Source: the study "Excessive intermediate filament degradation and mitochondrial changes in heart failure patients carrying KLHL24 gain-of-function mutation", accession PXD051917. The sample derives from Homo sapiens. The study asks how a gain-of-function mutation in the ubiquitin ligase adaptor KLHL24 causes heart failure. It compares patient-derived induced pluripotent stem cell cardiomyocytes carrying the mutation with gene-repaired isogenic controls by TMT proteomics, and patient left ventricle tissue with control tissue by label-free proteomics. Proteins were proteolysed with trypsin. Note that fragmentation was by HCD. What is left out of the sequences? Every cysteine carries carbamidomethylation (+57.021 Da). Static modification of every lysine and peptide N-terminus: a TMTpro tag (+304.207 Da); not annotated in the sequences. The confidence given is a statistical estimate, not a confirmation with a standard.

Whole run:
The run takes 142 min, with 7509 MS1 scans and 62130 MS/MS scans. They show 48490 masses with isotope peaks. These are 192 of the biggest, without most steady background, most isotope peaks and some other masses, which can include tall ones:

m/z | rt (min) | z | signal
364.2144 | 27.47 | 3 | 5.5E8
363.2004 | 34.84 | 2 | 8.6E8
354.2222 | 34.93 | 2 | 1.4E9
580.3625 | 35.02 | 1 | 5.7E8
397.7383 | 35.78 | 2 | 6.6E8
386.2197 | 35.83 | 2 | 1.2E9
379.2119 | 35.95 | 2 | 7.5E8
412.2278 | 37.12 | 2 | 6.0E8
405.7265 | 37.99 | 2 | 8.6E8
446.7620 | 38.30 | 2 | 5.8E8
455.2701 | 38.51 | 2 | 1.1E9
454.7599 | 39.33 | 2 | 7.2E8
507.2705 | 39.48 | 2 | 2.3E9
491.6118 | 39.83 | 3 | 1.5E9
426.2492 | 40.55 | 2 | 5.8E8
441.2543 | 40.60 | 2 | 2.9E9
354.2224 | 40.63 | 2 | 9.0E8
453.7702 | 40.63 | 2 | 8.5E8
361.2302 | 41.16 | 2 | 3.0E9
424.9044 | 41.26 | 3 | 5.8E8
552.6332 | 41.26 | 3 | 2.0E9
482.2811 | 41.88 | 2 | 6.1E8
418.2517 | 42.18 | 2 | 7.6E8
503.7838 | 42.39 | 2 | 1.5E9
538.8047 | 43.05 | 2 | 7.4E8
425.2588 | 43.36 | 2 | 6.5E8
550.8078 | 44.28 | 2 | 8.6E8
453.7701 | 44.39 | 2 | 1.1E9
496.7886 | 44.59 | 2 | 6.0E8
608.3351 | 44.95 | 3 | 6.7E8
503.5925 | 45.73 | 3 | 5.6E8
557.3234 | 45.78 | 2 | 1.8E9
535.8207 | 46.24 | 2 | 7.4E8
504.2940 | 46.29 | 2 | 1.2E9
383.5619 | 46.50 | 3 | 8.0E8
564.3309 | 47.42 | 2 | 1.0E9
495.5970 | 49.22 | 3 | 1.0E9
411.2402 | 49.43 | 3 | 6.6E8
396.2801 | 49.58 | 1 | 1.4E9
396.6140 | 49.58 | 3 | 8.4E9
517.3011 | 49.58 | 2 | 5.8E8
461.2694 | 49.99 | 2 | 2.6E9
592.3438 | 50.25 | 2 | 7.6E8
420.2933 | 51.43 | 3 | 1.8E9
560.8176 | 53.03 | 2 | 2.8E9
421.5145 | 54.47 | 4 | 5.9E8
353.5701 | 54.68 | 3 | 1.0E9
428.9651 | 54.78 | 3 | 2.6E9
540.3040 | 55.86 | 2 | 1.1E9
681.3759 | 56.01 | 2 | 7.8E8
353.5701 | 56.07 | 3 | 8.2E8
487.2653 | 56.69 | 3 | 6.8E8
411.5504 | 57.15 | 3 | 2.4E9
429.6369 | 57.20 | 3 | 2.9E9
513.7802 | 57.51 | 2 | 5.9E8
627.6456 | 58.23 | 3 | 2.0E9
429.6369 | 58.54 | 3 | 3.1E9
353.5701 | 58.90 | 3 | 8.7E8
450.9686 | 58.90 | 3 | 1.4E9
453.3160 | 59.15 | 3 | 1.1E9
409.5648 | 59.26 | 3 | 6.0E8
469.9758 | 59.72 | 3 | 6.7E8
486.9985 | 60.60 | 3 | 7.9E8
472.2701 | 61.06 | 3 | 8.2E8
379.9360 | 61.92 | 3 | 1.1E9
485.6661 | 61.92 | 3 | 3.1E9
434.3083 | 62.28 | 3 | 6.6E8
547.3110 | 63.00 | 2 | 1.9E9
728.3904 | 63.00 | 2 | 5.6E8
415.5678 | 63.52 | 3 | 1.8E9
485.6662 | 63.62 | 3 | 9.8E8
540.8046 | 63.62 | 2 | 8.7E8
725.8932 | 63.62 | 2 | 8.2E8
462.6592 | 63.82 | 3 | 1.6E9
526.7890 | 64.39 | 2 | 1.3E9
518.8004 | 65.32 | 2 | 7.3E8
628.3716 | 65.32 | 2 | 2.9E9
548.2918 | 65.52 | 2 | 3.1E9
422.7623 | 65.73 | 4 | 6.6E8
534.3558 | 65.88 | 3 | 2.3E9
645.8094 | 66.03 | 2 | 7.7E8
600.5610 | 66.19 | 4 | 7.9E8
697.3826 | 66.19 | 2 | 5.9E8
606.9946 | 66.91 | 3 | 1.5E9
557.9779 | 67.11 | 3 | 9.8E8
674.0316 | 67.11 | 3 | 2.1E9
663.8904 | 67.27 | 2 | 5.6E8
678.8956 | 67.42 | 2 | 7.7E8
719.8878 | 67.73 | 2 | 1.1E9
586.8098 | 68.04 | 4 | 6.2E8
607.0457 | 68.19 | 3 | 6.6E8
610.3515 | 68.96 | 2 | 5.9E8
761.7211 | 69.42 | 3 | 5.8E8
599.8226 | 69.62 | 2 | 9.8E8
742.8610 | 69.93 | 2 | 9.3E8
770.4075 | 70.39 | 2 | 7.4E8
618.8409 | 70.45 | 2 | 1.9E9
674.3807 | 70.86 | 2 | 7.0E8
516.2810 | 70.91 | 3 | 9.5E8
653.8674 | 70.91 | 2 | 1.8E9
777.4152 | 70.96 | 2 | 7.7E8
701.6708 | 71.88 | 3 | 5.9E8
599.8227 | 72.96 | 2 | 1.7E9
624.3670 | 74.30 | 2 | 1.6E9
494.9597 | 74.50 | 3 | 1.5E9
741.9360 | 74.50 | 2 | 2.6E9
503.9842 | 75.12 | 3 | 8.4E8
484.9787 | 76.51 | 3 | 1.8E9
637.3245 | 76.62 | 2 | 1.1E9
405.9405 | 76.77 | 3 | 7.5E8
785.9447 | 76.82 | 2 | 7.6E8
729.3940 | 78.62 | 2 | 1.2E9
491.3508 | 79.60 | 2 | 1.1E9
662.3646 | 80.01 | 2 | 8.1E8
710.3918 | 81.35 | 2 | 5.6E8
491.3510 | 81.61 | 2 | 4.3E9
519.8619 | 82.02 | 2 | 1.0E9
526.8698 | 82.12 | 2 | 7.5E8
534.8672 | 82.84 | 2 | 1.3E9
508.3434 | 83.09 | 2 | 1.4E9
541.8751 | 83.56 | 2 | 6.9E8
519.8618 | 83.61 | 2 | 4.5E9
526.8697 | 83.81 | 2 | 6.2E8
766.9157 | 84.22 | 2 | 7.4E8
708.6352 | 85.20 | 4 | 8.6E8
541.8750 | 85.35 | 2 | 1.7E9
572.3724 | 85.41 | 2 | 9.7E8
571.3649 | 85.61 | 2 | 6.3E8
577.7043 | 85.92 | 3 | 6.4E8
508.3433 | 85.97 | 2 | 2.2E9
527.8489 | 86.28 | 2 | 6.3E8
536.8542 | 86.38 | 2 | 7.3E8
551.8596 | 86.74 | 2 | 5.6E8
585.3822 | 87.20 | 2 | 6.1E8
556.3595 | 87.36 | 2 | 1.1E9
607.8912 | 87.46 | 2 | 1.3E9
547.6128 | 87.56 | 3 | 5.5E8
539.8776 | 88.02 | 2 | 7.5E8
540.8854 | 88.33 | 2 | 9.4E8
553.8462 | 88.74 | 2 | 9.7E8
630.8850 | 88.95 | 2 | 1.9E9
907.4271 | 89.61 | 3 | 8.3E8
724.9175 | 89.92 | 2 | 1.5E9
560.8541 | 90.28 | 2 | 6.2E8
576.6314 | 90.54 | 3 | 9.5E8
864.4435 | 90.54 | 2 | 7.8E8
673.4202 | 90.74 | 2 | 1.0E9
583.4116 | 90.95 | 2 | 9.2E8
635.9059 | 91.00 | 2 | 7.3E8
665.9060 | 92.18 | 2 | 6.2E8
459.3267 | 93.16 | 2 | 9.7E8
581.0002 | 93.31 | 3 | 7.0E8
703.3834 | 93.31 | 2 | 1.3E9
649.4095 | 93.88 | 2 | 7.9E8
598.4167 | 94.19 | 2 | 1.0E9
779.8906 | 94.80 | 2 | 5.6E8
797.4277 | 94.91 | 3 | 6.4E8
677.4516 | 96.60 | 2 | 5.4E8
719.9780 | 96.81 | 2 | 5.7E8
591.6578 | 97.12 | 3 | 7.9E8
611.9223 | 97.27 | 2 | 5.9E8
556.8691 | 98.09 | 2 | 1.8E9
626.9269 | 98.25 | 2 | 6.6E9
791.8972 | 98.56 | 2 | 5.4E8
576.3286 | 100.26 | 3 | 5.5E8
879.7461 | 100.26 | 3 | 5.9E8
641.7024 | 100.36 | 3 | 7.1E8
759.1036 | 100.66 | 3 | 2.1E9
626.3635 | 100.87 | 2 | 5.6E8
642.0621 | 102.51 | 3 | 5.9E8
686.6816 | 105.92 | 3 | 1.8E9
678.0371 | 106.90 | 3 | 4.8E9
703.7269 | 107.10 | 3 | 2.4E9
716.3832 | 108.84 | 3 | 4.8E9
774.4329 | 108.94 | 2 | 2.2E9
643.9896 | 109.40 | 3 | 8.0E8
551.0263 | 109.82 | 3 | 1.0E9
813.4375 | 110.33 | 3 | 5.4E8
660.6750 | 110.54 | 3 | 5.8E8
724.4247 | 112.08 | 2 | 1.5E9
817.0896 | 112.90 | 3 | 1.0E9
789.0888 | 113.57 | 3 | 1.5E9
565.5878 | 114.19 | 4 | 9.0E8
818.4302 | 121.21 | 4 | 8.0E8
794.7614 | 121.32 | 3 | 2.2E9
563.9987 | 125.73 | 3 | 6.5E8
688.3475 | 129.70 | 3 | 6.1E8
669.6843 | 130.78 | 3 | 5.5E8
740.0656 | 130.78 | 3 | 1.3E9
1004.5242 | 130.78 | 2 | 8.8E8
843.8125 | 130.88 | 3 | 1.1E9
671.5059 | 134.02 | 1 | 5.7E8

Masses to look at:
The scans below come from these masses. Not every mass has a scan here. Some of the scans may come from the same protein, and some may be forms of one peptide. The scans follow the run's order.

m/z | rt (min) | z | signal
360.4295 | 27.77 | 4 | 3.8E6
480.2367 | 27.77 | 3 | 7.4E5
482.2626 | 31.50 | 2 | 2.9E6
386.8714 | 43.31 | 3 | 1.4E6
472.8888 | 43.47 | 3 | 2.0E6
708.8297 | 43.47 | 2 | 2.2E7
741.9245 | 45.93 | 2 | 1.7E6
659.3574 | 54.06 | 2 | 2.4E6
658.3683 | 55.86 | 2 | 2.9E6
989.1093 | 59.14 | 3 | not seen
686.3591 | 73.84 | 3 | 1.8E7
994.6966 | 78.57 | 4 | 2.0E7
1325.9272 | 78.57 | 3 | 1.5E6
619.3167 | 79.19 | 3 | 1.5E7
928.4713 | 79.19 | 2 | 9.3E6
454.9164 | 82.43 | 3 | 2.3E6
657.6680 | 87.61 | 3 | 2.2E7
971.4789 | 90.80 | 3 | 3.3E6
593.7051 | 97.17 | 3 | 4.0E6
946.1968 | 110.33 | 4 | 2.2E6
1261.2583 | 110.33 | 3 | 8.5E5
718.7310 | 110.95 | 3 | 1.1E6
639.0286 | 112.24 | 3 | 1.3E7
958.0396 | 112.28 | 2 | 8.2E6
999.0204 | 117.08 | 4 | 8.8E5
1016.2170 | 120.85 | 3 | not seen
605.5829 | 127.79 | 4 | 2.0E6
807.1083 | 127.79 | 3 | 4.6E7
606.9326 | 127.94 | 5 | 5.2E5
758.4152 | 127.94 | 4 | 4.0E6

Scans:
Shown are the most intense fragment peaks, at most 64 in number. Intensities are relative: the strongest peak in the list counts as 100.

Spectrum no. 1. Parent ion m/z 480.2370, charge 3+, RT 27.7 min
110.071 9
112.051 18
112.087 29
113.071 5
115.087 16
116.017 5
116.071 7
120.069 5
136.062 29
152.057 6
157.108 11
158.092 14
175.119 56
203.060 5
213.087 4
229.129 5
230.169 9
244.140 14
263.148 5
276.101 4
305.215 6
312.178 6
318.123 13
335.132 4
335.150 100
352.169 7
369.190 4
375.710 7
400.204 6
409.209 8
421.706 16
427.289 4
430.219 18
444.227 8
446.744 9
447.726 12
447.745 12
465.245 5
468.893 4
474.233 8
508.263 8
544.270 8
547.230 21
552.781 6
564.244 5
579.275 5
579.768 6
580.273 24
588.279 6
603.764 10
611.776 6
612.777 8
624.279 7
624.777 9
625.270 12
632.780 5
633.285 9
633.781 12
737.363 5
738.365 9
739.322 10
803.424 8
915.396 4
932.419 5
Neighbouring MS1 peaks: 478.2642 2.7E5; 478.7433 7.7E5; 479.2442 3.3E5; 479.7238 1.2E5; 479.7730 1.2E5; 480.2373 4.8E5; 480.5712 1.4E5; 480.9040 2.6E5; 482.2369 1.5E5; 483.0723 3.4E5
Proposed sequence: CDRRPDCR
Conf.: 99%
Alternative assignments: -
Protein: Basement membrane-specific heparan sulfate proteoglycan core protein (HSPG2, P98160)
Fragment assignments: 335.15 -> y2, 175.12 -> y1, 112.09 -> R-NH3 immonium, 580.27 -> b2, 547.23 -> y4, 430.22 -> y6 2+, 421.71 -> y6-NH3 2+, 158.09 -> y1-NH3, 318.12 -> y2-NH3, 157.11 -> y1-H2O, 446.74 -> b4 2+, 624.78 -> b7-NH3 2+ iso1, 474.23 -> p-H2O 3+, 544.27 -> b6-NH3 2+, 624.28 -> b7-NH3 2+, 352.17 -> y5 2+, 552.78 -> b6 2+, 305.22 -> tag ion, 465.25 -> b1, 369.19 -> internal-RPD, 213.09 -> internal-PD

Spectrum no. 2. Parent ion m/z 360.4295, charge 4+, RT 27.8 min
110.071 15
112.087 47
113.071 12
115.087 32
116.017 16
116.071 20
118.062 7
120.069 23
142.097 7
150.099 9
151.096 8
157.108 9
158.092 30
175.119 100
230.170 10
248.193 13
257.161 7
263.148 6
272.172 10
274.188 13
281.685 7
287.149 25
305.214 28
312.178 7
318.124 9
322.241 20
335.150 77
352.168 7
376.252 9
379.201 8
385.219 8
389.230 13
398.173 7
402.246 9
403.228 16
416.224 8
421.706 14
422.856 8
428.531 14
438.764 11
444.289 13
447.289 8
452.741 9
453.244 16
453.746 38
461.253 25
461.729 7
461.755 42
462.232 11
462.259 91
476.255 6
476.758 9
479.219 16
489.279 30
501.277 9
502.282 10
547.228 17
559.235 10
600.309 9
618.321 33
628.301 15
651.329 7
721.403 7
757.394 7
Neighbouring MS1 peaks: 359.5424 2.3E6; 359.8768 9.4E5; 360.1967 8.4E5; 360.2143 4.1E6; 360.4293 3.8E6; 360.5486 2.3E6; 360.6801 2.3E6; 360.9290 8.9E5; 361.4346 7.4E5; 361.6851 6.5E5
Same neutral mass as scan 1, in a different charge state and at about the same time. Recurring here: that scan's y1, y2, y4 and y5 2+.
Proposed sequence: CDRRPDCR
Conf.: 99%
Alternative assignments: -
Protein: Basement membrane-specific heparan sulfate proteoglycan core protein (HSPG2, P98160)
Fragment assignments: 175.12 -> y1, 335.15 -> y2, 112.09 -> R-NH3 immonium, 158.09 -> y1-NH3, 305.21 -> tag ion, 287.15 -> y6 3+, 547.23 -> y4, 479.22 -> y7-NH3 2+, 421.71 -> y6-NH3 2+, 318.12 -> y2-NH3, 157.11 -> y1-H2O, 352.17 -> y5 2+

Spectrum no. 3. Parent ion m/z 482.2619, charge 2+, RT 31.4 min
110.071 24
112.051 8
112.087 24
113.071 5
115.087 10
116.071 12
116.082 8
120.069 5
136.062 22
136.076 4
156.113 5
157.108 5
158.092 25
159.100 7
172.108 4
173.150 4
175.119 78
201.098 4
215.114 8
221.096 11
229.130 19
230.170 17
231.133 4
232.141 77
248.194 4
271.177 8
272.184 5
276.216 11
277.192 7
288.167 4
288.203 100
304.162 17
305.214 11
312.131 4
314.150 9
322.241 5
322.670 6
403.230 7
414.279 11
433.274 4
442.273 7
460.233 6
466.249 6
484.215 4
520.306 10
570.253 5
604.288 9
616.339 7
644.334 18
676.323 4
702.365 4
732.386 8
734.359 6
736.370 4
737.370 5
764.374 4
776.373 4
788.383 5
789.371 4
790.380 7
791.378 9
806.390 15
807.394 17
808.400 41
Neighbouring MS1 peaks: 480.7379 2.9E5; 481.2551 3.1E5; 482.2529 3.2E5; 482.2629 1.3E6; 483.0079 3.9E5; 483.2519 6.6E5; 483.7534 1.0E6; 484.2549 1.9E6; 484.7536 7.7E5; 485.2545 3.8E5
Proposed sequence: GTGPDGR
Conf.: 85%
Alternative assignments: -
Protein: Dihydrolipoyllysine-residue acetyltransferase component of pyruvate dehydrogenase complex, mitochondrial (DLAT, P10515)
Fragment assignments: 175.12 -> y1, 232.14 -> y2, 158.09 -> y1-NH3, 112.09 -> R-NH3 immonium, 305.21 -> tag ion, 520.31 -> b3, 732.39 -> b5, 215.11 -> y2-NH3, 157.11 -> y1-H2O, 484.22 -> y5-NH3

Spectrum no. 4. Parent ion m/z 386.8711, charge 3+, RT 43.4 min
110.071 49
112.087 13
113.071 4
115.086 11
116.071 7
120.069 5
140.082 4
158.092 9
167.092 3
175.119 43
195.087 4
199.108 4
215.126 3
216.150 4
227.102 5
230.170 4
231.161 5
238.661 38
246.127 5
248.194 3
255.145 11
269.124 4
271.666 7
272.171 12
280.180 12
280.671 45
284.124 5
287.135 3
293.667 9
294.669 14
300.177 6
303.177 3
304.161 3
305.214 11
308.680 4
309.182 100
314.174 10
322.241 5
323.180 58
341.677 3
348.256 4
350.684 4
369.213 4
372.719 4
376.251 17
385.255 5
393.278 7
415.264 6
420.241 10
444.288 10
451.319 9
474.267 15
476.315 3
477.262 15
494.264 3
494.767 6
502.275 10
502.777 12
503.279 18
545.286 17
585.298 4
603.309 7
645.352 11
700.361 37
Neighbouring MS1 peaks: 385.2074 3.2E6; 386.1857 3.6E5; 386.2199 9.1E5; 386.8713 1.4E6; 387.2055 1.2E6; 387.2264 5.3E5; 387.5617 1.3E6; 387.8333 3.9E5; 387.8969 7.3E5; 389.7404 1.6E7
Proposed sequence: N(deam)GHCIPR
Conf.: 99%
Alternative assignments: -
Protein: Basement membrane-specific heparan sulfate proteoglycan core protein (HSPG2, P98160)
Fragment assignments: 110.07 -> H immonium, 175.12 -> y1, 545.29 -> y4, 477.26 -> b2, 112.09 -> R-NH3 immonium, 272.17 -> y2, 305.21 -> tag ion, 255.15 -> y2-NH3, 420.24 -> b1, 158.09 -> y1-NH3, 385.26 -> y3, 341.68 -> y5 2+

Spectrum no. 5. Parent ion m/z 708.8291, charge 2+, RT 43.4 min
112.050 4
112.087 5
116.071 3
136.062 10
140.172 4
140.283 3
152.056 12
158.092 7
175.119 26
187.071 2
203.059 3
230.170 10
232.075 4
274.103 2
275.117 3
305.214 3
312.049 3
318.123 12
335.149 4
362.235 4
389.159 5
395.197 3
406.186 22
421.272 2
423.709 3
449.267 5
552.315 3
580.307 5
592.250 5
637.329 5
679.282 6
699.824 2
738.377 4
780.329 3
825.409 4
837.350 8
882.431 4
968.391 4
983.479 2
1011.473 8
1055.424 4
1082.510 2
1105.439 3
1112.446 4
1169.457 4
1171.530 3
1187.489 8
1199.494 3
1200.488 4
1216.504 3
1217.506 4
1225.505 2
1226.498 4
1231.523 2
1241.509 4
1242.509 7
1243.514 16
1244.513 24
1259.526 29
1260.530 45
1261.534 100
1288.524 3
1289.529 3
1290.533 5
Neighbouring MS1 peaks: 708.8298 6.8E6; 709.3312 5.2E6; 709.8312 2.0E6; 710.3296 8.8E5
Proposed sequence: GSMGTSGEACR
Conf.: 99%
Alternative assignments: -
Protein: Basement membrane-specific heparan sulfate proteoglycan core protein (HSPG2, P98160)
Fragment assignments: 175.12 -> y1, 406.19 -> y3, 318.12 -> y2-NH3, 837.35 -> y8, 1011.47 -> b8, 158.09 -> y1-NH3, 679.28 -> y6, 389.16 -> y3-NH3, 637.33 -> b4, 449.27 -> b2, 112.09 -> R-NH3 immonium, 580.31 -> b3, 592.25 -> y5, 738.38 -> b5, 882.43 -> b7, 968.39 -> y9, 362.24 -> b1, 825.41 -> b6, 335.15 -> y2, 1055.42 -> y10, 305.21 -> tag ion, 552.32 -> a3, 780.33 -> y7, 274.10 -> internal-SGE, 1082.51 -> b9, 421.27 -> a2, 983.48 -> a8, 699.82 -> p-H2O 2+

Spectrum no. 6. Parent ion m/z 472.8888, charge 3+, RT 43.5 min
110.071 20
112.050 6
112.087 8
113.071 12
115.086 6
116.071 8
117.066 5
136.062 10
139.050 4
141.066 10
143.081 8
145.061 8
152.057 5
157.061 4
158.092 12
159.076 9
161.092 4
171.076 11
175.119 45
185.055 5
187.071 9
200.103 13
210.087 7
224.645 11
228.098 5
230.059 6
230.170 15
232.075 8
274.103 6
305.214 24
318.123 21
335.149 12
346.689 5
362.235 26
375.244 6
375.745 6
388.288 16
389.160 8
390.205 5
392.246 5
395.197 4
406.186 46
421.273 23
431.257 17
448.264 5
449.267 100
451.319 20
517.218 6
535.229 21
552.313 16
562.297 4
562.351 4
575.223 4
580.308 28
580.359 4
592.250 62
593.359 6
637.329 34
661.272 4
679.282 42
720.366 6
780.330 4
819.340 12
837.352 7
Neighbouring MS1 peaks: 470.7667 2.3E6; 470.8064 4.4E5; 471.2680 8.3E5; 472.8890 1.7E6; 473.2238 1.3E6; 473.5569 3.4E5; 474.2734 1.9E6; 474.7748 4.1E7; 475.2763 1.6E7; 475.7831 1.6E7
Same neutral mass as scan 5, in a different charge state and at about the same time. The peaks in common include that scan's b4, y1, y2, y3, y5, y6, y7 and y8.
Proposed sequence: GSMGTSGEACR
Conf.: 99%
Alternative assignments: -
Protein: Basement membrane-specific heparan sulfate proteoglycan core protein (HSPG2, P98160)
Fragment assignments: 449.27 -> b2, 592.25 -> y5, 406.19 -> y3, 175.12 -> y1, 679.28 -> y6, 637.33 -> b4, 580.31 -> b3, 362.24 -> b1, 305.21 -> tag ion, 421.27 -> a2, 535.23 -> y4, 318.12 -> y2-NH3, 431.26 -> b2-H2O, 552.31 -> a3, 335.15 -> y2, 158.09 -> y1-NH3, 819.34 -> y8-H2O, 141.07 -> internal-GT-H2O, 159.08 -> internal-GT, 187.07 -> internal-GE, 389.16 -> y3-NH3, 145.06 -> internal-SG, 112.09 -> R-NH3 immonium, 232.08 -> internal-AC, 837.35 -> y8, 274.10 -> internal-SGE, 517.22 -> y4-H2O, 720.37 -> b5-H2O, 117.07 -> internal-SG-CO, 562.30 -> b3-H2O, 780.33 -> y7, 661.27 -> y6-H2O, 575.22 -> y5-NH3

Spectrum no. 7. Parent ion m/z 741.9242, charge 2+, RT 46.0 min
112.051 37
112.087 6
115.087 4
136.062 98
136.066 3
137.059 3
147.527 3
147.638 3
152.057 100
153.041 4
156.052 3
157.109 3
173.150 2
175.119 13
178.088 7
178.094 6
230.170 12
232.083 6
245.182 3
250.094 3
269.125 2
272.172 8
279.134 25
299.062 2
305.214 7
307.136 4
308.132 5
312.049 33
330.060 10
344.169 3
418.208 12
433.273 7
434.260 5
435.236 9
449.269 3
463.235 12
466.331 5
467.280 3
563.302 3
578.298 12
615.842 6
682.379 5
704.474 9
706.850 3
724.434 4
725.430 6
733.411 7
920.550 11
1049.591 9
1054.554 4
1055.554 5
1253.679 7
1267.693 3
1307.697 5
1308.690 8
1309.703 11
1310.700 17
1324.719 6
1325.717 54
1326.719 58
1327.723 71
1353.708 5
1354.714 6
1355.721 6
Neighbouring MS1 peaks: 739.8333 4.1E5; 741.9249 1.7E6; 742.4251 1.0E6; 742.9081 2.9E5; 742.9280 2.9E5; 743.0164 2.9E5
Proposed sequence: EESEKPR
Conf.: 90%
Alternative assignments: -
Protein: Chromobox protein homolog 1 (CBX1, P83916)
Fragment assignments: 175.12 -> y1, 920.55 -> y5, 704.47 -> y3, 1049.59 -> y6, 272.17 -> y2, 733.41 -> p-NH3 2+, 305.21 -> tag ion, 112.09 -> R-NH3 immonium, 434.26 -> b1, 157.11 -> y1-H2O, 563.30 -> b2

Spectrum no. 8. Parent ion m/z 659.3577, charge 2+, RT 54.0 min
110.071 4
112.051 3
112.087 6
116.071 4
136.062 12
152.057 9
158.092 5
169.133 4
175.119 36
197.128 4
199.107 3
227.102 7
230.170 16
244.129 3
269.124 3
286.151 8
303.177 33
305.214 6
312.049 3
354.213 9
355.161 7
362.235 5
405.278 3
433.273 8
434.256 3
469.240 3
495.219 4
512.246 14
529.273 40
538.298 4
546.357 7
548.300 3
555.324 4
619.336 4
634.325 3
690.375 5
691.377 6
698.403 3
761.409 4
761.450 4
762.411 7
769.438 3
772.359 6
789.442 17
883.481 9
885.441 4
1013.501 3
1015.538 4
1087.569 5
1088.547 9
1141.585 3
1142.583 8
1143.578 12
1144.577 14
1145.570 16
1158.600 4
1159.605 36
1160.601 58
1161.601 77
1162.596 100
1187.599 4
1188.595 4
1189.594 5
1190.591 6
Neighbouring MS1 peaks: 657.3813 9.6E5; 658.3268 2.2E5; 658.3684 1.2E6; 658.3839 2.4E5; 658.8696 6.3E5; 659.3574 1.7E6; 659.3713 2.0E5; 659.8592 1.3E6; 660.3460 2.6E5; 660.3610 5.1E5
Proposed sequence: GALGGEPEQR
Conf.: 99%
Alternative assignments: -
Protein: Ankyrin repeat domain-containing protein SOWAHC (SOWAHC, Q53LP3)
Fragment assignments: 529.27 -> y4, 175.12 -> y1, 303.18 -> y2, 789.44 -> b6, 512.25 -> y4-NH3, 433.27 -> b2, 286.15 -> y2-NH3, 546.36 -> b3, 355.16 -> internal-PEQ, 772.36 -> y7, 305.21 -> tag ion, 112.09 -> R-NH3 immonium, 158.09 -> y1-NH3, 362.24 -> b1, 885.44 -> y8, 1015.54 -> b8, 761.45 -> a6, 405.28 -> a2
Probably mixed in: ENAAAPSPVR/2 at m/z 658.37, with 548.30 -> b2, 555.32 -> y5, 619.34 -> b3, 690.38 -> b4, 761.41 -> b5

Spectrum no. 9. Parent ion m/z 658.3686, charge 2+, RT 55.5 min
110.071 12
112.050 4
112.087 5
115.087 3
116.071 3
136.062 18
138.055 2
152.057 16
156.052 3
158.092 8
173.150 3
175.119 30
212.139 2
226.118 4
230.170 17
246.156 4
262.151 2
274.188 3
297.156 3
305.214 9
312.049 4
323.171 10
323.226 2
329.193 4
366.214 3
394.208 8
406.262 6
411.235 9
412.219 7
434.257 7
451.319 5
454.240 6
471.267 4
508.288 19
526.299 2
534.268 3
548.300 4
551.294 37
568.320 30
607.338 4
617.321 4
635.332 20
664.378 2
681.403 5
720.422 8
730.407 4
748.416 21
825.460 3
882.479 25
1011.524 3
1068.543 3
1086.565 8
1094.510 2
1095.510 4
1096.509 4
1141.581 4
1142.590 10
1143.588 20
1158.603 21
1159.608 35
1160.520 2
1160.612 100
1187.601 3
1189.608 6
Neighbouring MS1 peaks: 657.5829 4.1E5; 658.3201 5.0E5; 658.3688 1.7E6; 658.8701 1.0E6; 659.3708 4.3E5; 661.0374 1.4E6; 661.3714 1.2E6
Proposed sequence: EGGSLPPQAR
Conf.: 99%
Alternative assignments: -
Protein: Basement membrane-specific heparan sulfate proteoglycan core protein (HSPG2, P98160)
Fragment assignments: 551.29 -> y5-NH3, 175.12 -> y1, 568.32 -> y5, 882.48 -> y9, 748.42 -> b5, 635.33 -> b4, 323.17 -> internal-PPQ, 305.21 -> tag ion, 158.09 -> y1-NH3, 394.21 -> internal-PPQA, 720.42 -> a5, 434.26 -> b1, 406.26 -> a1, 454.24 -> y4-NH3, 112.09 -> R-NH3 immonium, 681.40 -> y6, 471.27 -> y4, 617.32 -> b4-H2O, 246.16 -> y2, 730.41 -> b5-H2O, 607.34 -> a4, 548.30 -> b3, 825.46 -> y8, 297.16 -> internal-PQA, 664.38 -> y6-NH3

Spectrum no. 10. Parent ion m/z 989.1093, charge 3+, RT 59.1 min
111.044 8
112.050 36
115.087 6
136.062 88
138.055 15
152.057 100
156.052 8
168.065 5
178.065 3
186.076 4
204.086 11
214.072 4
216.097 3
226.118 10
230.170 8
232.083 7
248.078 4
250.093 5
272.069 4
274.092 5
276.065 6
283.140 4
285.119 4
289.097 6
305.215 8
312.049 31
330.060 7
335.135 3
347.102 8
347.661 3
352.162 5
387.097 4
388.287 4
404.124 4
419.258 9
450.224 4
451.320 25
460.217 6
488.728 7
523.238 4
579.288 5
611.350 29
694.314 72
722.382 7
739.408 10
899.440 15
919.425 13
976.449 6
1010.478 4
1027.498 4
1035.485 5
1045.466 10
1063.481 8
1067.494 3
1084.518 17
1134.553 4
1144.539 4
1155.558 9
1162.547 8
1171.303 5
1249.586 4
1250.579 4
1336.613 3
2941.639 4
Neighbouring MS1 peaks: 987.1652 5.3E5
Proposed sequence: NCDPQGSVSSQCDAAGQCQCK
Conf.: 99%
Alternative assignments: -
Protein: Basement membrane-specific heparan sulfate proteoglycan core protein (HSPG2, P98160)
Fragment assignments: 694.31 -> b3, 611.35 -> y2, 451.32 -> y1, 1084.52 -> y6, 899.44 -> y4, 919.43 -> b5, 1045.47 -> b7-H2O, 739.41 -> y3, 1155.56 -> y7, 419.26 -> b1, 1063.48 -> b7, 347.10 -> internal-CDA, 1162.55 -> b8, 305.22 -> tag ion, 722.38 -> y3-NH3, 976.45 -> b6, 579.29 -> b2, 1035.49 -> a7, 1144.54 -> b8-H2O, 450.22 -> y4 2+, 1134.55 -> a8, 1010.48 -> y5-NH3, 283.14 -> internal-PQG, 1027.50 -> y5, 1250.58 -> b9 iso1, 1249.59 -> b9, 404.12 -> internal-QCD, 1336.61 -> b10, 1067.49 -> y6-NH3

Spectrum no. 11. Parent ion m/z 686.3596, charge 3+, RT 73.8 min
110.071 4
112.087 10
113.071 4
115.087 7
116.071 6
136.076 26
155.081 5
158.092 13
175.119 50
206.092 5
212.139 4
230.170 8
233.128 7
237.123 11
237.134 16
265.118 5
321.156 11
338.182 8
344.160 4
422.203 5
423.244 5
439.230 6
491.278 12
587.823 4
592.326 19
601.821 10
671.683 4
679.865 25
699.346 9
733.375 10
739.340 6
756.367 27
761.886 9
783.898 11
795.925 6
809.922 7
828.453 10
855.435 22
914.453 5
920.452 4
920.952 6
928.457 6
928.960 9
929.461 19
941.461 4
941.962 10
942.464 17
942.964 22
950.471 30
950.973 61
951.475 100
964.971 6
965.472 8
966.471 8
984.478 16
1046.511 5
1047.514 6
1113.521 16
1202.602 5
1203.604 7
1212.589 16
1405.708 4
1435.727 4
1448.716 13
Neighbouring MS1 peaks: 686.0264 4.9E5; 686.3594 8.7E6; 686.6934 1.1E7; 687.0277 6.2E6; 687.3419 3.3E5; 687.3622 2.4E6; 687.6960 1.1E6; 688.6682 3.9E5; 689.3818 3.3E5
Proposed sequence: GETPRVEEVGPYTYR
Conf.: 99%
Alternative assignments: -
Protein: Lysosome membrane protein 2 (SCARB2, Q14108)
Fragment assignments: 175.12 -> y1, 756.37 -> y6, 136.08 -> Y immonium, 679.87 -> b10 2+, 855.44 -> y7, 592.33 -> b3, 984.48 -> y8, 1212.59 -> y10, 1113.52 -> y9, 158.09 -> y1-NH3, 1448.72 -> y12-NH3, 491.28 -> b2, 237.12 -> internal-YT-CO, 783.90 -> y13 2+, 321.16 -> y2-NH3, 733.38 -> y12 2+, 828.45 -> b5-NH3, 112.09 -> R-NH3 immonium, 601.82 -> b8 2+, 699.35 -> y5, 338.18 -> y2, 966.47 -> y8-H2O, 809.92 -> b12 2+, 739.34 -> y6-NH3, 439.23 -> y3, 423.24 -> b5 2+, 155.08 -> internal-GP, 265.12 -> internal-YT, 422.20 -> y3-NH3

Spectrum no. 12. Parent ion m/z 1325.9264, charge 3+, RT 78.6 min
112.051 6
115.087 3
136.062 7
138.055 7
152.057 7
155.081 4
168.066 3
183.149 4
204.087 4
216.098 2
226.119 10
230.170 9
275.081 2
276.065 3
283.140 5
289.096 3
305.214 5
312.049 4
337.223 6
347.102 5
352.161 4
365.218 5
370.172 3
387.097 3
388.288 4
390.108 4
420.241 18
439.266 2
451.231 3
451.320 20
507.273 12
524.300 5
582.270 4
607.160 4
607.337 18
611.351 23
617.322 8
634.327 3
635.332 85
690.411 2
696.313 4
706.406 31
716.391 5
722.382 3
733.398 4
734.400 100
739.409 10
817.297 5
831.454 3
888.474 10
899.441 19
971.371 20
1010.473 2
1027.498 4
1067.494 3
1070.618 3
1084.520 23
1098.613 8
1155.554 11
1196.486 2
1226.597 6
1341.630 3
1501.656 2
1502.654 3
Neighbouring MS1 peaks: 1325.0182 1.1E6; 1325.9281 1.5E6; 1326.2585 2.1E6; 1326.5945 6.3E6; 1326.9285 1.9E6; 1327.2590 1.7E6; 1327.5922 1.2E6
Relative to scan 10, this peptide measures about 1010.45 Da heavier. Recurring here: scan 10's y1, y2, y3, y4, y5, y6 and y7.
Proposed sequence: DSQVPGPIGCNCDPQGSVSSQCDAAGQCQCK
Conf.: 99%
Alternative assignments: -
Protein: Basement membrane-specific heparan sulfate proteoglycan core protein (HSPG2, P98160)
Fragment assignments: 734.40 -> b4, 635.33 -> b3, 706.41 -> a4, 611.35 -> y2, 1084.52 -> y6, 451.32 -> y1, 899.44 -> y4, 420.24 -> b1, 607.34 -> a3, 507.27 -> b2, 1155.55 -> y7, 888.47 -> b6, 226.12 -> internal-PQ, 739.41 -> y3, 1098.61 -> b8, 617.32 -> b3-H2O, 1226.60 -> y8, 283.14 -> internal-PQG, 305.21 -> tag ion, 716.39 -> b4-H2O, 365.22 -> internal-PGPI, 347.10 -> internal-CDA, 1027.50 -> y5, 155.08 -> internal-PG, 390.11 -> internal-NCD, 582.27 -> internal-PGPIGC, 1070.62 -> a8, 722.38 -> y3-NH3, 370.17 -> internal-PQGS, 289.10 -> internal-QC, 831.45 -> b5, 276.07 -> internal-CD, 1067.49 -> y6-NH3, 1341.63 -> y9, 1502.65 -> y10 iso1, 1010.47 -> y5-NH3, 1501.66 -> y10, 216.10 -> internal-SQ, 275.08 -> internal-CN

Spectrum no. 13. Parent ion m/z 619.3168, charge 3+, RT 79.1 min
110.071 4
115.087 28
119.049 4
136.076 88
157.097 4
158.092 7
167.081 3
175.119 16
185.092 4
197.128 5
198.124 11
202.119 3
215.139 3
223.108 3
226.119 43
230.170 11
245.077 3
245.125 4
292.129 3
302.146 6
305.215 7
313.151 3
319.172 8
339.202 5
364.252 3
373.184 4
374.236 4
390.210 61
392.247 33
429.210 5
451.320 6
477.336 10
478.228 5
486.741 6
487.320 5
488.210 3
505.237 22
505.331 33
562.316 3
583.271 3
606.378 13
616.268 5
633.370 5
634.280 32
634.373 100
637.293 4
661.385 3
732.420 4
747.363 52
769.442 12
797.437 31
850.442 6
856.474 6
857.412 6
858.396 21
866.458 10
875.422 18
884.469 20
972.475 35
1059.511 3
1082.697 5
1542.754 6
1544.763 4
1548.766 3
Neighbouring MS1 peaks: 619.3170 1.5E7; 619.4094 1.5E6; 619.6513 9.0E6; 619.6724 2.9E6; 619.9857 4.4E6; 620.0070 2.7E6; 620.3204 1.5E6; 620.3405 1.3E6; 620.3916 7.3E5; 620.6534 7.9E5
Proposed sequence: SIEYSPQLEDAGSR
Conf.: 99%
Alternative assignments: -
Protein: Basement membrane-specific heparan sulfate proteoglycan core protein (HSPG2, P98160)
Fragment assignments: 634.37 -> b3, 136.08 -> Y immonium, 390.21 -> y4, 747.36 -> y7, 226.12 -> internal-PQ, 972.48 -> y9, 392.25 -> b1, 505.33 -> b2, 634.28 -> y6, 797.44 -> b4, 505.24 -> y5, 858.40 -> y8-NH3, 884.47 -> b5, 875.42 -> y8, 175.12 -> y1, 606.38 -> a3, 769.44 -> a4, 198.12 -> internal-PQ-CO, 866.46 -> b5-H2O, 477.34 -> a2, 319.17 -> y3, 305.22 -> tag ion, 158.09 -> y1-NH3, 486.74 -> y9 2+, 856.47 -> a5, 857.41 -> y8-H2O, 302.15 -> y3-NH3, 616.27 -> y6-H2O, 487.32 -> b2-H2O, 478.23 -> y9-NH3 2+, 339.20 -> internal-PQL, 429.21 -> y8-H2O 2+, 373.18 -> y4-NH3, 245.13 -> y2-NH3, 157.10 -> internal-SP-CO, 185.09 -> internal-SP, 1059.51 -> y10, 364.25 -> a1, 167.08 -> internal-SP-H2O, 583.27 -> internal-PQLED, 488.21 -> y5-NH3, 313.15 -> internal-SPQ, 245.08 -> internal-ED

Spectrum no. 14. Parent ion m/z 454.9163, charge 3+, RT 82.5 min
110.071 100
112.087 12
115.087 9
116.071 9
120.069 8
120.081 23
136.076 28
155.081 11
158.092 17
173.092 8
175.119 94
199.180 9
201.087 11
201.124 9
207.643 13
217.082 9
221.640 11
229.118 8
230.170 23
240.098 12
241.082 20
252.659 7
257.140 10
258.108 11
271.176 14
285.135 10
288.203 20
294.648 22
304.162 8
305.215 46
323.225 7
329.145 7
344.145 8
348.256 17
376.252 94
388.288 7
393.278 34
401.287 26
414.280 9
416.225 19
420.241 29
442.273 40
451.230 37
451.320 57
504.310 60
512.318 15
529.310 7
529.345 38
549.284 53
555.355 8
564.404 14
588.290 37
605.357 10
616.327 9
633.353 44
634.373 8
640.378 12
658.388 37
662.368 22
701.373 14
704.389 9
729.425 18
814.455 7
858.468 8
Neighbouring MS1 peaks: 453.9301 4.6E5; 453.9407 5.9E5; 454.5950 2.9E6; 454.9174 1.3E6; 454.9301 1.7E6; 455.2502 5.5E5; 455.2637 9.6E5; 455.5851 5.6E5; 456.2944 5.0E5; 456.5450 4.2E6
Proposed sequence: N(deam)ELLHFER
Conf.: 99%
Alternative assignments: -
Protein: Basement membrane-specific heparan sulfate proteoglycan core protein (HSPG2, P98160)
Fragment assignments: 110.07 -> H immonium, 175.12 -> y1, 549.28 -> b2, 305.22 -> tag ion, 588.29 -> y4, 451.23 -> y3, 420.24 -> b1, 120.08 -> F immonium, 294.65 -> y4 2+, 662.37 -> b3, 158.09 -> y1-NH3, 701.37 -> y5, 112.09 -> R-NH3 immonium, 304.16 -> y2, 634.37 -> a3, 814.46 -> y6

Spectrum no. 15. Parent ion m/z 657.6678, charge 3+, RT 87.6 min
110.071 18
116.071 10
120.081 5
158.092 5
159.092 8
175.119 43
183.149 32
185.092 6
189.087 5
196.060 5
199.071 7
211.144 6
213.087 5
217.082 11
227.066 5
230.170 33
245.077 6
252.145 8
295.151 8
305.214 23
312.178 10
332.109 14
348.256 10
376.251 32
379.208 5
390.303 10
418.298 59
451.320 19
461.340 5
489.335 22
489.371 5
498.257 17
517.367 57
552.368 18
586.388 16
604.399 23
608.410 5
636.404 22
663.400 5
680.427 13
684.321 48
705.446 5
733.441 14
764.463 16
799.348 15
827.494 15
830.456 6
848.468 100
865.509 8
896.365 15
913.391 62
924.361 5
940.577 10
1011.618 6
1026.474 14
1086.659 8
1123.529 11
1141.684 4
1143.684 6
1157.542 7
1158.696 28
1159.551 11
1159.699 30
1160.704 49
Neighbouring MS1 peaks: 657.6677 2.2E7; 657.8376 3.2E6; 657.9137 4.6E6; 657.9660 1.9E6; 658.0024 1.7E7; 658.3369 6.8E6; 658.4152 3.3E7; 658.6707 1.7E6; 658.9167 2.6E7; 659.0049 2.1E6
Proposed sequence: LVSEDPINDGEWHR
Conf.: 99%
Alternative assignments: -
Protein: Basement membrane-specific heparan sulfate proteoglycan core protein (HSPG2, P98160)
Fragment assignments: 848.47 -> b5, 913.39 -> y7, 418.30 -> b1, 517.37 -> b2, 684.32 -> y5, 175.12 -> y1, 183.15 -> internal-PI-CO, 305.21 -> tag ion, 604.40 -> b3, 110.07 -> H immonium, 498.26 -> y3, 586.39 -> b3-H2O, 896.37 -> y7-NH3, 799.35 -> y6, 332.11 -> internal-SED, 733.44 -> b4, 1026.47 -> y8, 217.08 -> internal-SE, 1123.53 -> y9, 312.18 -> y2, 390.30 -> a1, 159.09 -> W immonium, 295.15 -> y2-NH3, 199.07 -> internal-SE-H2O, 211.14 -> internal-PI, 245.08 -> internal-ED, 185.09 -> internal-DP-CO, 830.46 -> b5-H2O, 705.45 -> a4, 227.07 -> internal-ED-H2O, 213.09 -> internal-DP, 489.37 -> a2, 189.09 -> internal-SE-CO, 158.09 -> y1-NH3

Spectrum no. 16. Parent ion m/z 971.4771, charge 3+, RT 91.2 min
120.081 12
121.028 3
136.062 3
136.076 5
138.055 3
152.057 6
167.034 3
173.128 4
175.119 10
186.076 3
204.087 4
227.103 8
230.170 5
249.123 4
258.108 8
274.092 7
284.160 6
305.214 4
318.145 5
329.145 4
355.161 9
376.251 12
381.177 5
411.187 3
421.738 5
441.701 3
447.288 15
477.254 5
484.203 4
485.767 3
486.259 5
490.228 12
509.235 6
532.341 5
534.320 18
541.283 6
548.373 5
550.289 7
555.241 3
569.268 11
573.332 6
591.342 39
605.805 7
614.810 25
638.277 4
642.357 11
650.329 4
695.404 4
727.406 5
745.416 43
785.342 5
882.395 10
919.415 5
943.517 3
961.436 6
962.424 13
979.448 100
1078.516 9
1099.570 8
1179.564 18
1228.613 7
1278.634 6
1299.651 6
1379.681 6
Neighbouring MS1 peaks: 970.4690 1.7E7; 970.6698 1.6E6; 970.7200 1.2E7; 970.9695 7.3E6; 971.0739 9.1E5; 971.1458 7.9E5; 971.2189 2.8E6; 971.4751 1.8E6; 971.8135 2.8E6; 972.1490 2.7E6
Proposed sequence: AASGPGPEQEASFTVTVPPSEGSSYR
Conf.: 99%
Alternative assignments: -
Protein: Basement membrane-specific heparan sulfate proteoglycan core protein (HSPG2, P98160)
Fragment assignments: 979.45 -> y9, 745.42 -> b6, 591.34 -> b4, 1179.56 -> y11, 534.32 -> b3, 447.29 -> b2, 962.42 -> y9-NH3, 120.08 -> F immonium, 376.25 -> b1, 490.23 -> y9 2+, 569.27 -> y5, 175.12 -> y1, 882.40 -> y8, 1078.52 -> y10, 355.16 -> internal-PEQ, 227.10 -> internal-PE, 1099.57 -> b9, 258.11 -> internal-EQ, 1228.61 -> b10, 509.24 -> internal-PGPEQ, 1278.63 -> y12, 1299.65 -> b11, 1379.68 -> y13, 961.44 -> y9-H2O, 573.33 -> b4-H2O, 136.08 -> Y immonium, 785.34 -> y7, 381.18 -> internal-PGPE, 727.41 -> b6-H2O, 638.28 -> internal-PGPEQE, 484.20 -> internal-PEQE, 305.21 -> tag ion, 329.15 -> internal-QEA, 249.12 -> internal-FT, 555.24 -> internal-PEQEA, 441.70 -> y8 2+, 411.19 -> internal-PPSE

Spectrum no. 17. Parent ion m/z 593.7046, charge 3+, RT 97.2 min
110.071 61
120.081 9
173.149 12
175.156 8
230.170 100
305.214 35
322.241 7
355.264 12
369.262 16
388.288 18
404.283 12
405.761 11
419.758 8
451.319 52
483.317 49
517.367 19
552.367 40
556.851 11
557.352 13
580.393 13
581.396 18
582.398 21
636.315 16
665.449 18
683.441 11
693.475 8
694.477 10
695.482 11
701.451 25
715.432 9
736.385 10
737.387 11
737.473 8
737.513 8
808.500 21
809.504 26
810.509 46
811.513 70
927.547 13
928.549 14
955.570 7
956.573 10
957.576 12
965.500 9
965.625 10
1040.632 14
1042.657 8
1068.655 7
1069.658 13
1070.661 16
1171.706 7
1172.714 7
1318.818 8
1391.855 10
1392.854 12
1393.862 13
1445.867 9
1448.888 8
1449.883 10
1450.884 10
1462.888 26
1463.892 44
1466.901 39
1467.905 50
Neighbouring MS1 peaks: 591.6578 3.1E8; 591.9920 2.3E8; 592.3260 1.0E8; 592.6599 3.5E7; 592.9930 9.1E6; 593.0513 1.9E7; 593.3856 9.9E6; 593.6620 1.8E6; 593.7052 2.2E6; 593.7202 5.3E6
Proposed sequence: VLPSHLITYK
Conf.: 95%
Alternative assignments: -
Protein: Ankyrin repeat domain-containing protein SOWAHC (SOWAHC, Q53LP3)
Fragment assignments: 110.07 -> H immonium, 451.32 -> y1, 810.51 -> y4-H2O, 305.21 -> tag ion, 701.45 -> b4, 517.37 -> b2, 404.28 -> b1, 683.44 -> b4-H2O, 715.43 -> y3, 419.76 -> b5 2+
Probably mixed in: KIDFLTK/3 at m/z 593.05, with 552.37 -> y2, 665.45 -> y3, 927.55 -> y5, 965.63 -> b3, 1040.63 -> y6

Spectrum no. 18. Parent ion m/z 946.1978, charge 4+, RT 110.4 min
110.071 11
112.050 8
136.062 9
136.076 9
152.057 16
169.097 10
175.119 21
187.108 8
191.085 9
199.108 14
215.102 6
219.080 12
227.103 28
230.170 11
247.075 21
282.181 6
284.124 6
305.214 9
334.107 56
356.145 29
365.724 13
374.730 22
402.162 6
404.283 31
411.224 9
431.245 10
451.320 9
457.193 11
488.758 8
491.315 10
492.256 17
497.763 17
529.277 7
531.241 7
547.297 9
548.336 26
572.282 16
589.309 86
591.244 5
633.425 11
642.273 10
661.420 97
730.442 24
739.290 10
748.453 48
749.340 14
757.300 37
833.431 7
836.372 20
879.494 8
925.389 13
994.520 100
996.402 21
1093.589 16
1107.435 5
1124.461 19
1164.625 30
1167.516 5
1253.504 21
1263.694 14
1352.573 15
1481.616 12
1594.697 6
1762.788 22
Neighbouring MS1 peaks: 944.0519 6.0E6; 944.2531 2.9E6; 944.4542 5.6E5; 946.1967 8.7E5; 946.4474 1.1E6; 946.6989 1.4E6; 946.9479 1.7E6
Proposed sequence: VSGISMDVAVPEETGQDPALEVEQCSCPPGYR
Conf.: 99%
Alternative assignments: -
Protein: Basement membrane-specific heparan sulfate proteoglycan core protein (HSPG2, P98160)
Fragment assignments: 994.52 -> b7, 661.42 -> b4, 589.31 -> y5, 334.11 -> internal-SMD, 748.45 -> b5, 404.28 -> b1, 1164.63 -> b9, 356.15 -> internal-PEE, 227.10 -> internal-PE, 548.34 -> b3, 730.44 -> b5-H2O, 1762.79 -> y15, 996.40 -> y8, 175.12 -> y1, 1253.50 -> y10, 247.08 -> internal-MD, 836.37 -> y7, 1124.46 -> y9, 492.26 -> y4, 572.28 -> y5-NH3, 1093.59 -> b8, 1352.57 -> y11, 749.34 -> y6, 1263.69 -> b10, 199.11 -> internal-PE-CO, 219.08 -> internal-SM, 1481.62 -> y12, 457.19 -> internal-PEET, 633.43 -> a4, 169.10 -> internal-PA, 491.32 -> b2, 642.27 -> internal-PEETGQ, 191.09 -> internal-SM-CO, 136.08 -> Y immonium, 411.22 -> internal-PALE, 305.21 -> tag ion, 187.11 -> internal-DV-CO, 879.49 -> b6, 282.18 -> internal-PAL, 402.16 -> internal-TGQD, 284.12 -> internal-DPA, 1594.70 -> y13, 215.10 -> internal-DV, 1107.44 -> y9-NH3

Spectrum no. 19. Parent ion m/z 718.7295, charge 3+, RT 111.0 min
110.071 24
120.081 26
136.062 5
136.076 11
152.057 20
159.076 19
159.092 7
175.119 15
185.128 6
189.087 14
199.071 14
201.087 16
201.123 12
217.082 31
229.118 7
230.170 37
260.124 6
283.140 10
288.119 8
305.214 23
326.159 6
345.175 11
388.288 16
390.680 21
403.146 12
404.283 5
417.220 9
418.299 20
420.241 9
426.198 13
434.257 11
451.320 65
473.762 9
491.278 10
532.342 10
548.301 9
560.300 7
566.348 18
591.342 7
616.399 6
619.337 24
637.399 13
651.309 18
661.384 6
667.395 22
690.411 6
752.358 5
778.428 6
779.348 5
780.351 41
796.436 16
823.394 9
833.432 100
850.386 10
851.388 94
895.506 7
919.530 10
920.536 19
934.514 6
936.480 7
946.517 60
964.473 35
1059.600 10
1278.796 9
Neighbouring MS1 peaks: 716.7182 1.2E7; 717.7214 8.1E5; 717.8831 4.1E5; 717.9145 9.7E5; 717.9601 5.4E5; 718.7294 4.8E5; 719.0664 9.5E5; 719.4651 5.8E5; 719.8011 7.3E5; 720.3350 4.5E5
Proposed sequence: INEGDLIAEVETDK
Conf.: 99%
Alternative assignments: -
Protein: Dihydrolipoyllysine-residue acetyltransferase component of pyruvate dehydrogenase complex, mitochondrial (DLAT, P10515)
Fragment assignments: 833.43 -> b5, 451.32 -> y1, 946.52 -> b6, 305.21 -> tag ion, 667.40 -> y3, 418.30 -> b1, 566.35 -> y2, 796.44 -> y4, 532.34 -> b2, 1059.60 -> b7, 548.30 -> y7 2+, 895.51 -> y5, 661.38 -> b3, 778.43 -> y4-H2O

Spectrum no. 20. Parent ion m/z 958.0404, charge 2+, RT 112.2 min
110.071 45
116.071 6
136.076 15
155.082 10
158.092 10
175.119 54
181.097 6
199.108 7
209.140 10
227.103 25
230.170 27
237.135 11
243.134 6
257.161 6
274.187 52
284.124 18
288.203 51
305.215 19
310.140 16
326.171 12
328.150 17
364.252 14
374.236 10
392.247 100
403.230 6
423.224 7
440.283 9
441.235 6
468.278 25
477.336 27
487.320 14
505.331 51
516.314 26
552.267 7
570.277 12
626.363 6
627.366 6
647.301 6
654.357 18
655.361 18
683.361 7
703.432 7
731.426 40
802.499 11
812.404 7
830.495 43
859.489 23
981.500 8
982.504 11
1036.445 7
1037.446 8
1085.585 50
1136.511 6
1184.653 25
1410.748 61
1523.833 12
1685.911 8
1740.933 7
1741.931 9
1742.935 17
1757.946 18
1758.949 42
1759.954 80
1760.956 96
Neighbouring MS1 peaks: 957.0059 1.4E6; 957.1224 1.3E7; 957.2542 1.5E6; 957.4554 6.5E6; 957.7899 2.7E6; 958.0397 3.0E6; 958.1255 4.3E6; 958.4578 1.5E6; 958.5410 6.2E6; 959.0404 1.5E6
Proposed sequence: SLPEVPETIELEVR
Conf.: 99%
Alternative assignments: -
Protein: Basement membrane-specific heparan sulfate proteoglycan core protein (HSPG2, P98160)
Fragment assignments: 392.25 -> b1, 1410.75 -> y12, 175.12 -> y1, 274.19 -> y2, 505.33 -> b2, 1085.59 -> y9, 830.50 -> b5, 731.43 -> b4, 477.34 -> a2, 516.31 -> y4, 227.10 -> internal-PE, 1184.65 -> y10, 859.49 -> y7, 305.22 -> tag ion, 328.15 -> internal-PET, 310.14 -> internal-PET-H2O, 364.25 -> a1, 487.32 -> b2-H2O, 326.17 -> internal-PEV, 570.28 -> internal-PETIE, 1523.83 -> y13, 802.50 -> a5, 158.09 -> y1-NH3, 199.11 -> internal-PE-CO, 683.36 -> internal-PETIEL, 703.43 -> a4, 423.22 -> internal-PEVP, 552.27 -> internal-PEVPE, 243.13 -> internal-IE, 257.16 -> y2-NH3, 403.23 -> y3, 441.24 -> internal-PETI

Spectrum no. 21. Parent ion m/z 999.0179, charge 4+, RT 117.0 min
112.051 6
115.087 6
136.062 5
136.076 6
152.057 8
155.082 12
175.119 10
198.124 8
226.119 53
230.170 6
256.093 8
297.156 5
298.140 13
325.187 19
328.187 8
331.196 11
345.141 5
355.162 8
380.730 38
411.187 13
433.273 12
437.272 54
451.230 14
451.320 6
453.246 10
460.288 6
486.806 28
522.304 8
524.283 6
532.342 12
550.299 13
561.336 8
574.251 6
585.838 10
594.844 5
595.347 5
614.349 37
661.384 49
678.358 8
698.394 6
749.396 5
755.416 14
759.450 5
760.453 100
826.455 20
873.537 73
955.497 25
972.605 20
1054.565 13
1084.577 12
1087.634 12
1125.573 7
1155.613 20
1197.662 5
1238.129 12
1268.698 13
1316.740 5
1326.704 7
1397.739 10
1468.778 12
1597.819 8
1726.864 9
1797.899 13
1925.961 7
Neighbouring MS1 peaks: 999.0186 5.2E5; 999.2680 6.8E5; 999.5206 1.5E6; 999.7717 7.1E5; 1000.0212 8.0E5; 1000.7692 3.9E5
Proposed sequence: QVEVIVDTGAMAPGAPQVQAEEAELTVEAGHTATLR
Conf.: 99%
Alternative assignments: -
Protein: Basement membrane-specific heparan sulfate proteoglycan core protein (HSPG2, P98160)
Fragment assignments: 760.45 -> b4, 873.54 -> b5, 226.12 -> internal-PQ, 661.38 -> b3, 955.50 -> y9, 1155.61 -> y11, 972.61 -> b6, 826.46 -> y8, 325.19 -> internal-PQV, 755.42 -> y7, 451.23 -> internal-PGAPQ, 1268.70 -> y12, 1054.57 -> y10, 1797.90 -> y17, 550.30 -> internal-PGAPQV, 1238.13 -> y24 2+, 532.34 -> b2, 433.27 -> b1, 1468.78 -> y14, 1087.63 -> b7, 155.08 -> internal-PG, 175.12 -> y1, 453.25 -> internal-PQVQ, 1397.74 -> y13, 1726.86 -> y16, 561.34 -> y5, 328.19 -> internal-VEV, 1597.82 -> y15, 198.12 -> internal-PQ-CO, 1125.57 -> y21 2+, 1925.96 -> y18, 698.39 -> y6, 460.29 -> y4, 524.28 -> internal-PQVQA, 297.16 -> internal-APQ, 345.14 -> internal-DTGA, 1316.74 -> b10

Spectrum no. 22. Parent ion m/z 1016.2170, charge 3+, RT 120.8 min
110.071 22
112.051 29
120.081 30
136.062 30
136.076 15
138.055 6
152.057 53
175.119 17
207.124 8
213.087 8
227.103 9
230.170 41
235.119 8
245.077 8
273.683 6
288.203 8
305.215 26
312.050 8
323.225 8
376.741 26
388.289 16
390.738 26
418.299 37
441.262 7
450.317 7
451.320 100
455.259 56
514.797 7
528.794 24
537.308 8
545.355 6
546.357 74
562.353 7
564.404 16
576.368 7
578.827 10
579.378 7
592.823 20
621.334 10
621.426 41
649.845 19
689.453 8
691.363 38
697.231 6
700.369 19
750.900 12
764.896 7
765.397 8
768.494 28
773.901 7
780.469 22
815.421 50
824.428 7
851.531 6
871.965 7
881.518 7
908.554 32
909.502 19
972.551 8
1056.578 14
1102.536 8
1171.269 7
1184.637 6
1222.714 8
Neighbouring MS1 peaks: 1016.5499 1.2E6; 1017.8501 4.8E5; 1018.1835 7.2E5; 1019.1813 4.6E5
Proposed sequence: LQPHEFQGGTFTISNLGM(ox)FGIK
Conf.: 99%
Alternative assignments: -
Protein: Dihydrolipoyllysine-residue acetyltransferase component of pyruvate dehydrogenase complex, mitochondrial (DLAT, P10515)
Fragment assignments: 451.32 -> y1, 546.36 -> b2, 455.26 -> b5 2+, 815.42 -> b12-H2O 2+, 621.43 -> y3, 691.36 -> b10-H2O 2+, 418.30 -> b1, 908.55 -> y6-CH4SO, 120.08 -> F immonium, 768.49 -> y4, 305.22 -> tag ion, 390.74 -> b4 2+, 528.79 -> b6 2+, 780.47 -> b4, 110.07 -> H immonium, 592.82 -> b7 2+, 649.85 -> b9 2+, 700.37 -> b10 2+, 564.40 -> y2, 1056.58 -> b6, 621.33 -> b8 2+, 1222.71 -> y9-CH4SO, 235.12 -> internal-PH, 972.55 -> y6, 765.40 -> b11-H2O 2+ iso1, 207.12 -> internal-PH-CO, 824.43 -> b12 2+, 871.97 -> b13-H2O 2+, 764.90 -> b11-H2O 2+, 773.90 -> b11 2+, 851.53 -> y5-CH4SO, 1184.64 -> b7

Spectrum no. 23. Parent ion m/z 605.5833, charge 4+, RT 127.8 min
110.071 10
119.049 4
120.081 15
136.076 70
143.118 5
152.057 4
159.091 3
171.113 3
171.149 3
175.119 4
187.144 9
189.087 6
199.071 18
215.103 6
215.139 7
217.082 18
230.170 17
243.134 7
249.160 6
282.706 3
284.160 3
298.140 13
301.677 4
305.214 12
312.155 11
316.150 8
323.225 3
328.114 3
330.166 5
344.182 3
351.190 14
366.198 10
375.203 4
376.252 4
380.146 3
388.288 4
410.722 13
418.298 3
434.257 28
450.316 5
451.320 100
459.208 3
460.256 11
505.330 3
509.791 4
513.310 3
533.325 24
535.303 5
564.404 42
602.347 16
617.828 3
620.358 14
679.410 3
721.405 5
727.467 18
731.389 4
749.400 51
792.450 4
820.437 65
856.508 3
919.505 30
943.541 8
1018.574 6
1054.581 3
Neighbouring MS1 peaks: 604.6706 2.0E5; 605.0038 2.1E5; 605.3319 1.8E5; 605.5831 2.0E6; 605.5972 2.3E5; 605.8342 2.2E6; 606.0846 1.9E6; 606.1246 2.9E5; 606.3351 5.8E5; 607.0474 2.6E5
Proposed sequence: EVSEAVVDTLESEYLK
Conf.: 99%
Alternative assignments: -
Protein: Basement membrane-specific heparan sulfate proteoglycan core protein (HSPG2, P98160)
Fragment assignments: 451.32 -> y1, 136.08 -> Y immonium, 820.44 -> b5, 749.40 -> b4, 564.40 -> y2, 919.51 -> b6, 434.26 -> b1, 533.33 -> b2, 727.47 -> y3, 217.08 -> internal-SE, 199.07 -> internal-SE-H2O, 602.35 -> b3-H2O, 620.36 -> b3, 298.14 -> internal-VSE-H2O, 305.21 -> tag ion, 312.16 -> internal-DTL-H2O, 187.14 -> internal-TL-CO, 316.15 -> internal-VSE, 943.54 -> y5, 215.14 -> internal-TL, 243.13 -> internal-LE, 1018.57 -> b7, 215.10 -> internal-VD, 189.09 -> internal-SE-CO, 721.41 -> a4, 330.17 -> internal-DTL, 143.12 -> internal-AV-CO, 731.39 -> b4-H2O, 459.21 -> internal-DTLE, 282.71 -> y2 2+, 856.51 -> y4, 380.15 -> internal-SEY, 1054.58 -> y6-H2O, 505.33 -> a2, 171.11 -> internal-AV, 344.18 -> internal-TLE

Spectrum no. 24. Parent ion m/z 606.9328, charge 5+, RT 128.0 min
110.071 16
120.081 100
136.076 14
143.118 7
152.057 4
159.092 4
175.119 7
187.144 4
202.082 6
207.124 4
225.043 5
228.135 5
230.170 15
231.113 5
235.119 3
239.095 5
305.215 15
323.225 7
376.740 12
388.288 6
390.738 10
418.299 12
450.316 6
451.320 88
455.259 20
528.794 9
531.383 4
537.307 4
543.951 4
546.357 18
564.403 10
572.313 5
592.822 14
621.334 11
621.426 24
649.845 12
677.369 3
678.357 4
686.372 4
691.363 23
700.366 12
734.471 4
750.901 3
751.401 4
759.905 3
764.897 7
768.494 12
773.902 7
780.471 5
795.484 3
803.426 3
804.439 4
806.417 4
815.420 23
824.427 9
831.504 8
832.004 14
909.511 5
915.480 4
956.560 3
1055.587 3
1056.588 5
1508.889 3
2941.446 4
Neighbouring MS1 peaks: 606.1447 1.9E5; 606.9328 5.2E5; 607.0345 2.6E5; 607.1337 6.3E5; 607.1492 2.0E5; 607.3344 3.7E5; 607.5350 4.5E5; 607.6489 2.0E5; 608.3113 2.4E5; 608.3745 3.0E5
Relative to scan 22, the neutral mass is about 16.00 Da lighter. Shared peaks include that scan's b9 2+, b10 2+, b11 2+, b12 2+, y1, y2, y3 and y4. Moved by the same mass: that scan's y6 to 956.56.
Proposed sequence: LQPHEFQGGTFTISNLGMFGIK
Conf.: 99%
Alternative assignments: -
Protein: Dihydrolipoyllysine-residue acetyltransferase component of pyruvate dehydrogenase complex, mitochondrial (DLAT, P10515)
Fragment assignments: 120.08 -> F immonium, 451.32 -> y1, 621.43 -> y3, 691.36 -> b10-H2O 2+, 815.42 -> b12-H2O 2+, 455.26 -> b5 2+, 546.36 -> b2, 110.07 -> H immonium, 305.22 -> tag ion, 592.82 -> b7 2+, 768.49 -> y4, 700.37 -> b10 2+, 418.30 -> b1, 649.85 -> b9 2+, 621.33 -> b8 2+, 390.74 -> b4 2+, 564.40 -> y2, 528.79 -> b6 2+, 824.43 -> b12 2+, 764.90 -> b11-H2O 2+, 773.90 -> b11 2+, 202.08 -> internal-SN, 909.51 -> b5, 1056.59 -> b6, 780.47 -> b4, 228.14 -> internal-NL, 915.48 -> b14-H2O 2+, 207.12 -> internal-PH-CO, 956.56 -> y6, 235.12 -> internal-PH

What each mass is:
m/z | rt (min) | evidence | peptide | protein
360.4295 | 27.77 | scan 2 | CDRRPDCR | HSPG2
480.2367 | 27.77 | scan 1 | CDRRPDCR | HSPG2
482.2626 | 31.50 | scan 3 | GTGPDGR | DLAT
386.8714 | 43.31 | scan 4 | N(deam)GHCIPR | HSPG2
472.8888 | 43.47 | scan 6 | GSMGTSGEACR | HSPG2
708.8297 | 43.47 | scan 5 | GSMGTSGEACR | HSPG2
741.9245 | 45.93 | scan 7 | EESEKPR | CBX1
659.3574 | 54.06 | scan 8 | GALGGEPEQR | SOWAHC
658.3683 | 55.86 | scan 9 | EGGSLPPQAR | HSPG2
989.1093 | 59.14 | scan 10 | NCDPQGSVSSQCDAAGQCQCK | HSPG2
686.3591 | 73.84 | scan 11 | GETPRVEEVGPYTYR | SCARB2
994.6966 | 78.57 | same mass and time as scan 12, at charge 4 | DSQVPGPIGCNCDPQGSVSSQCDAAGQCQCK | HSPG2
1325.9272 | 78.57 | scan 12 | DSQVPGPIGCNCDPQGSVSSQCDAAGQCQCK | HSPG2
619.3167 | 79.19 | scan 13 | SIEYSPQLEDAGSR | HSPG2
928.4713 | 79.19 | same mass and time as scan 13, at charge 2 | SIEYSPQLEDAGSR | HSPG2
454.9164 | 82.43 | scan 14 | N(deam)ELLHFER | HSPG2
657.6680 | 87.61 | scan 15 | LVSEDPINDGEWHR | HSPG2
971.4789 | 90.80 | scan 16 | AASGPGPEQEASFTVTVPPSEGSSYR | HSPG2
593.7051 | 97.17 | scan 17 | VLPSHLITYK | SOWAHC
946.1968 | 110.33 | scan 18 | VSGISMDVAVPEETGQDPALEVEQCSCPPGYR | HSPG2
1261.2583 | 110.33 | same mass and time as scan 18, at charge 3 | VSGISMDVAVPEETGQDPALEVEQCSCPPGYR | HSPG2
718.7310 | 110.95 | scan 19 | INEGDLIAEVETDK | DLAT
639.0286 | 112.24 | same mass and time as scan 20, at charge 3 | SLPEVPETIELEVR | HSPG2
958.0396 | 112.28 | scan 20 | SLPEVPETIELEVR | HSPG2
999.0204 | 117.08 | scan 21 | QVEVIVDTGAMAPGAPQVQAEEAELTVEAGHTATLR | HSPG2
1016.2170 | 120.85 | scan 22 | LQPHEFQGGTFTISNLGM(ox)FGIK | DLAT
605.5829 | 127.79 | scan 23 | EVSEAVVDTLESEYLK | HSPG2
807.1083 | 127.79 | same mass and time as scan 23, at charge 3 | EVSEAVVDTLESEYLK | HSPG2
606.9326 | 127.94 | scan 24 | LQPHEFQGGTFTISNLGMFGIK | DLAT
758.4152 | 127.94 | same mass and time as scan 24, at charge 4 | LQPHEFQGGTFTISNLGMFGIK | DLAT

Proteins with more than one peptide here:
- Scans 1, 2, 4, 5, 6, 9, 10, 12, 13, 14, 15, 16, 18, 20, 21 and 23: 14 peptides of Basement membrane-specific heparan sulfate proteoglycan core protein (HSPG2, P98160). These scans cover residues 93-106, 110-125, 219-226, 294-300, 883-893, 1102-1133, 1266-1296, 1992-2001, 2993-3018, 3197-3232, 3347-3354, 4222-4235 and 4282-4295 of its 4391 residues.
- Scans 3, 19, 22 and 24: 3 peptides of Dihydrolipoyllysine-residue acetyltransferase component of pyruvate dehydrogenase complex, mitochondrial (DLAT, P10515). These scans cover residues 119-132, 377-383 and 553-574 of its 647 residues.
- Scans 8 and 17: 2 peptides of Ankyrin repeat domain-containing protein SOWAHC (SOWAHC, Q53LP3). These scans cover residues 40-49 and 418-427 of its 525 residues.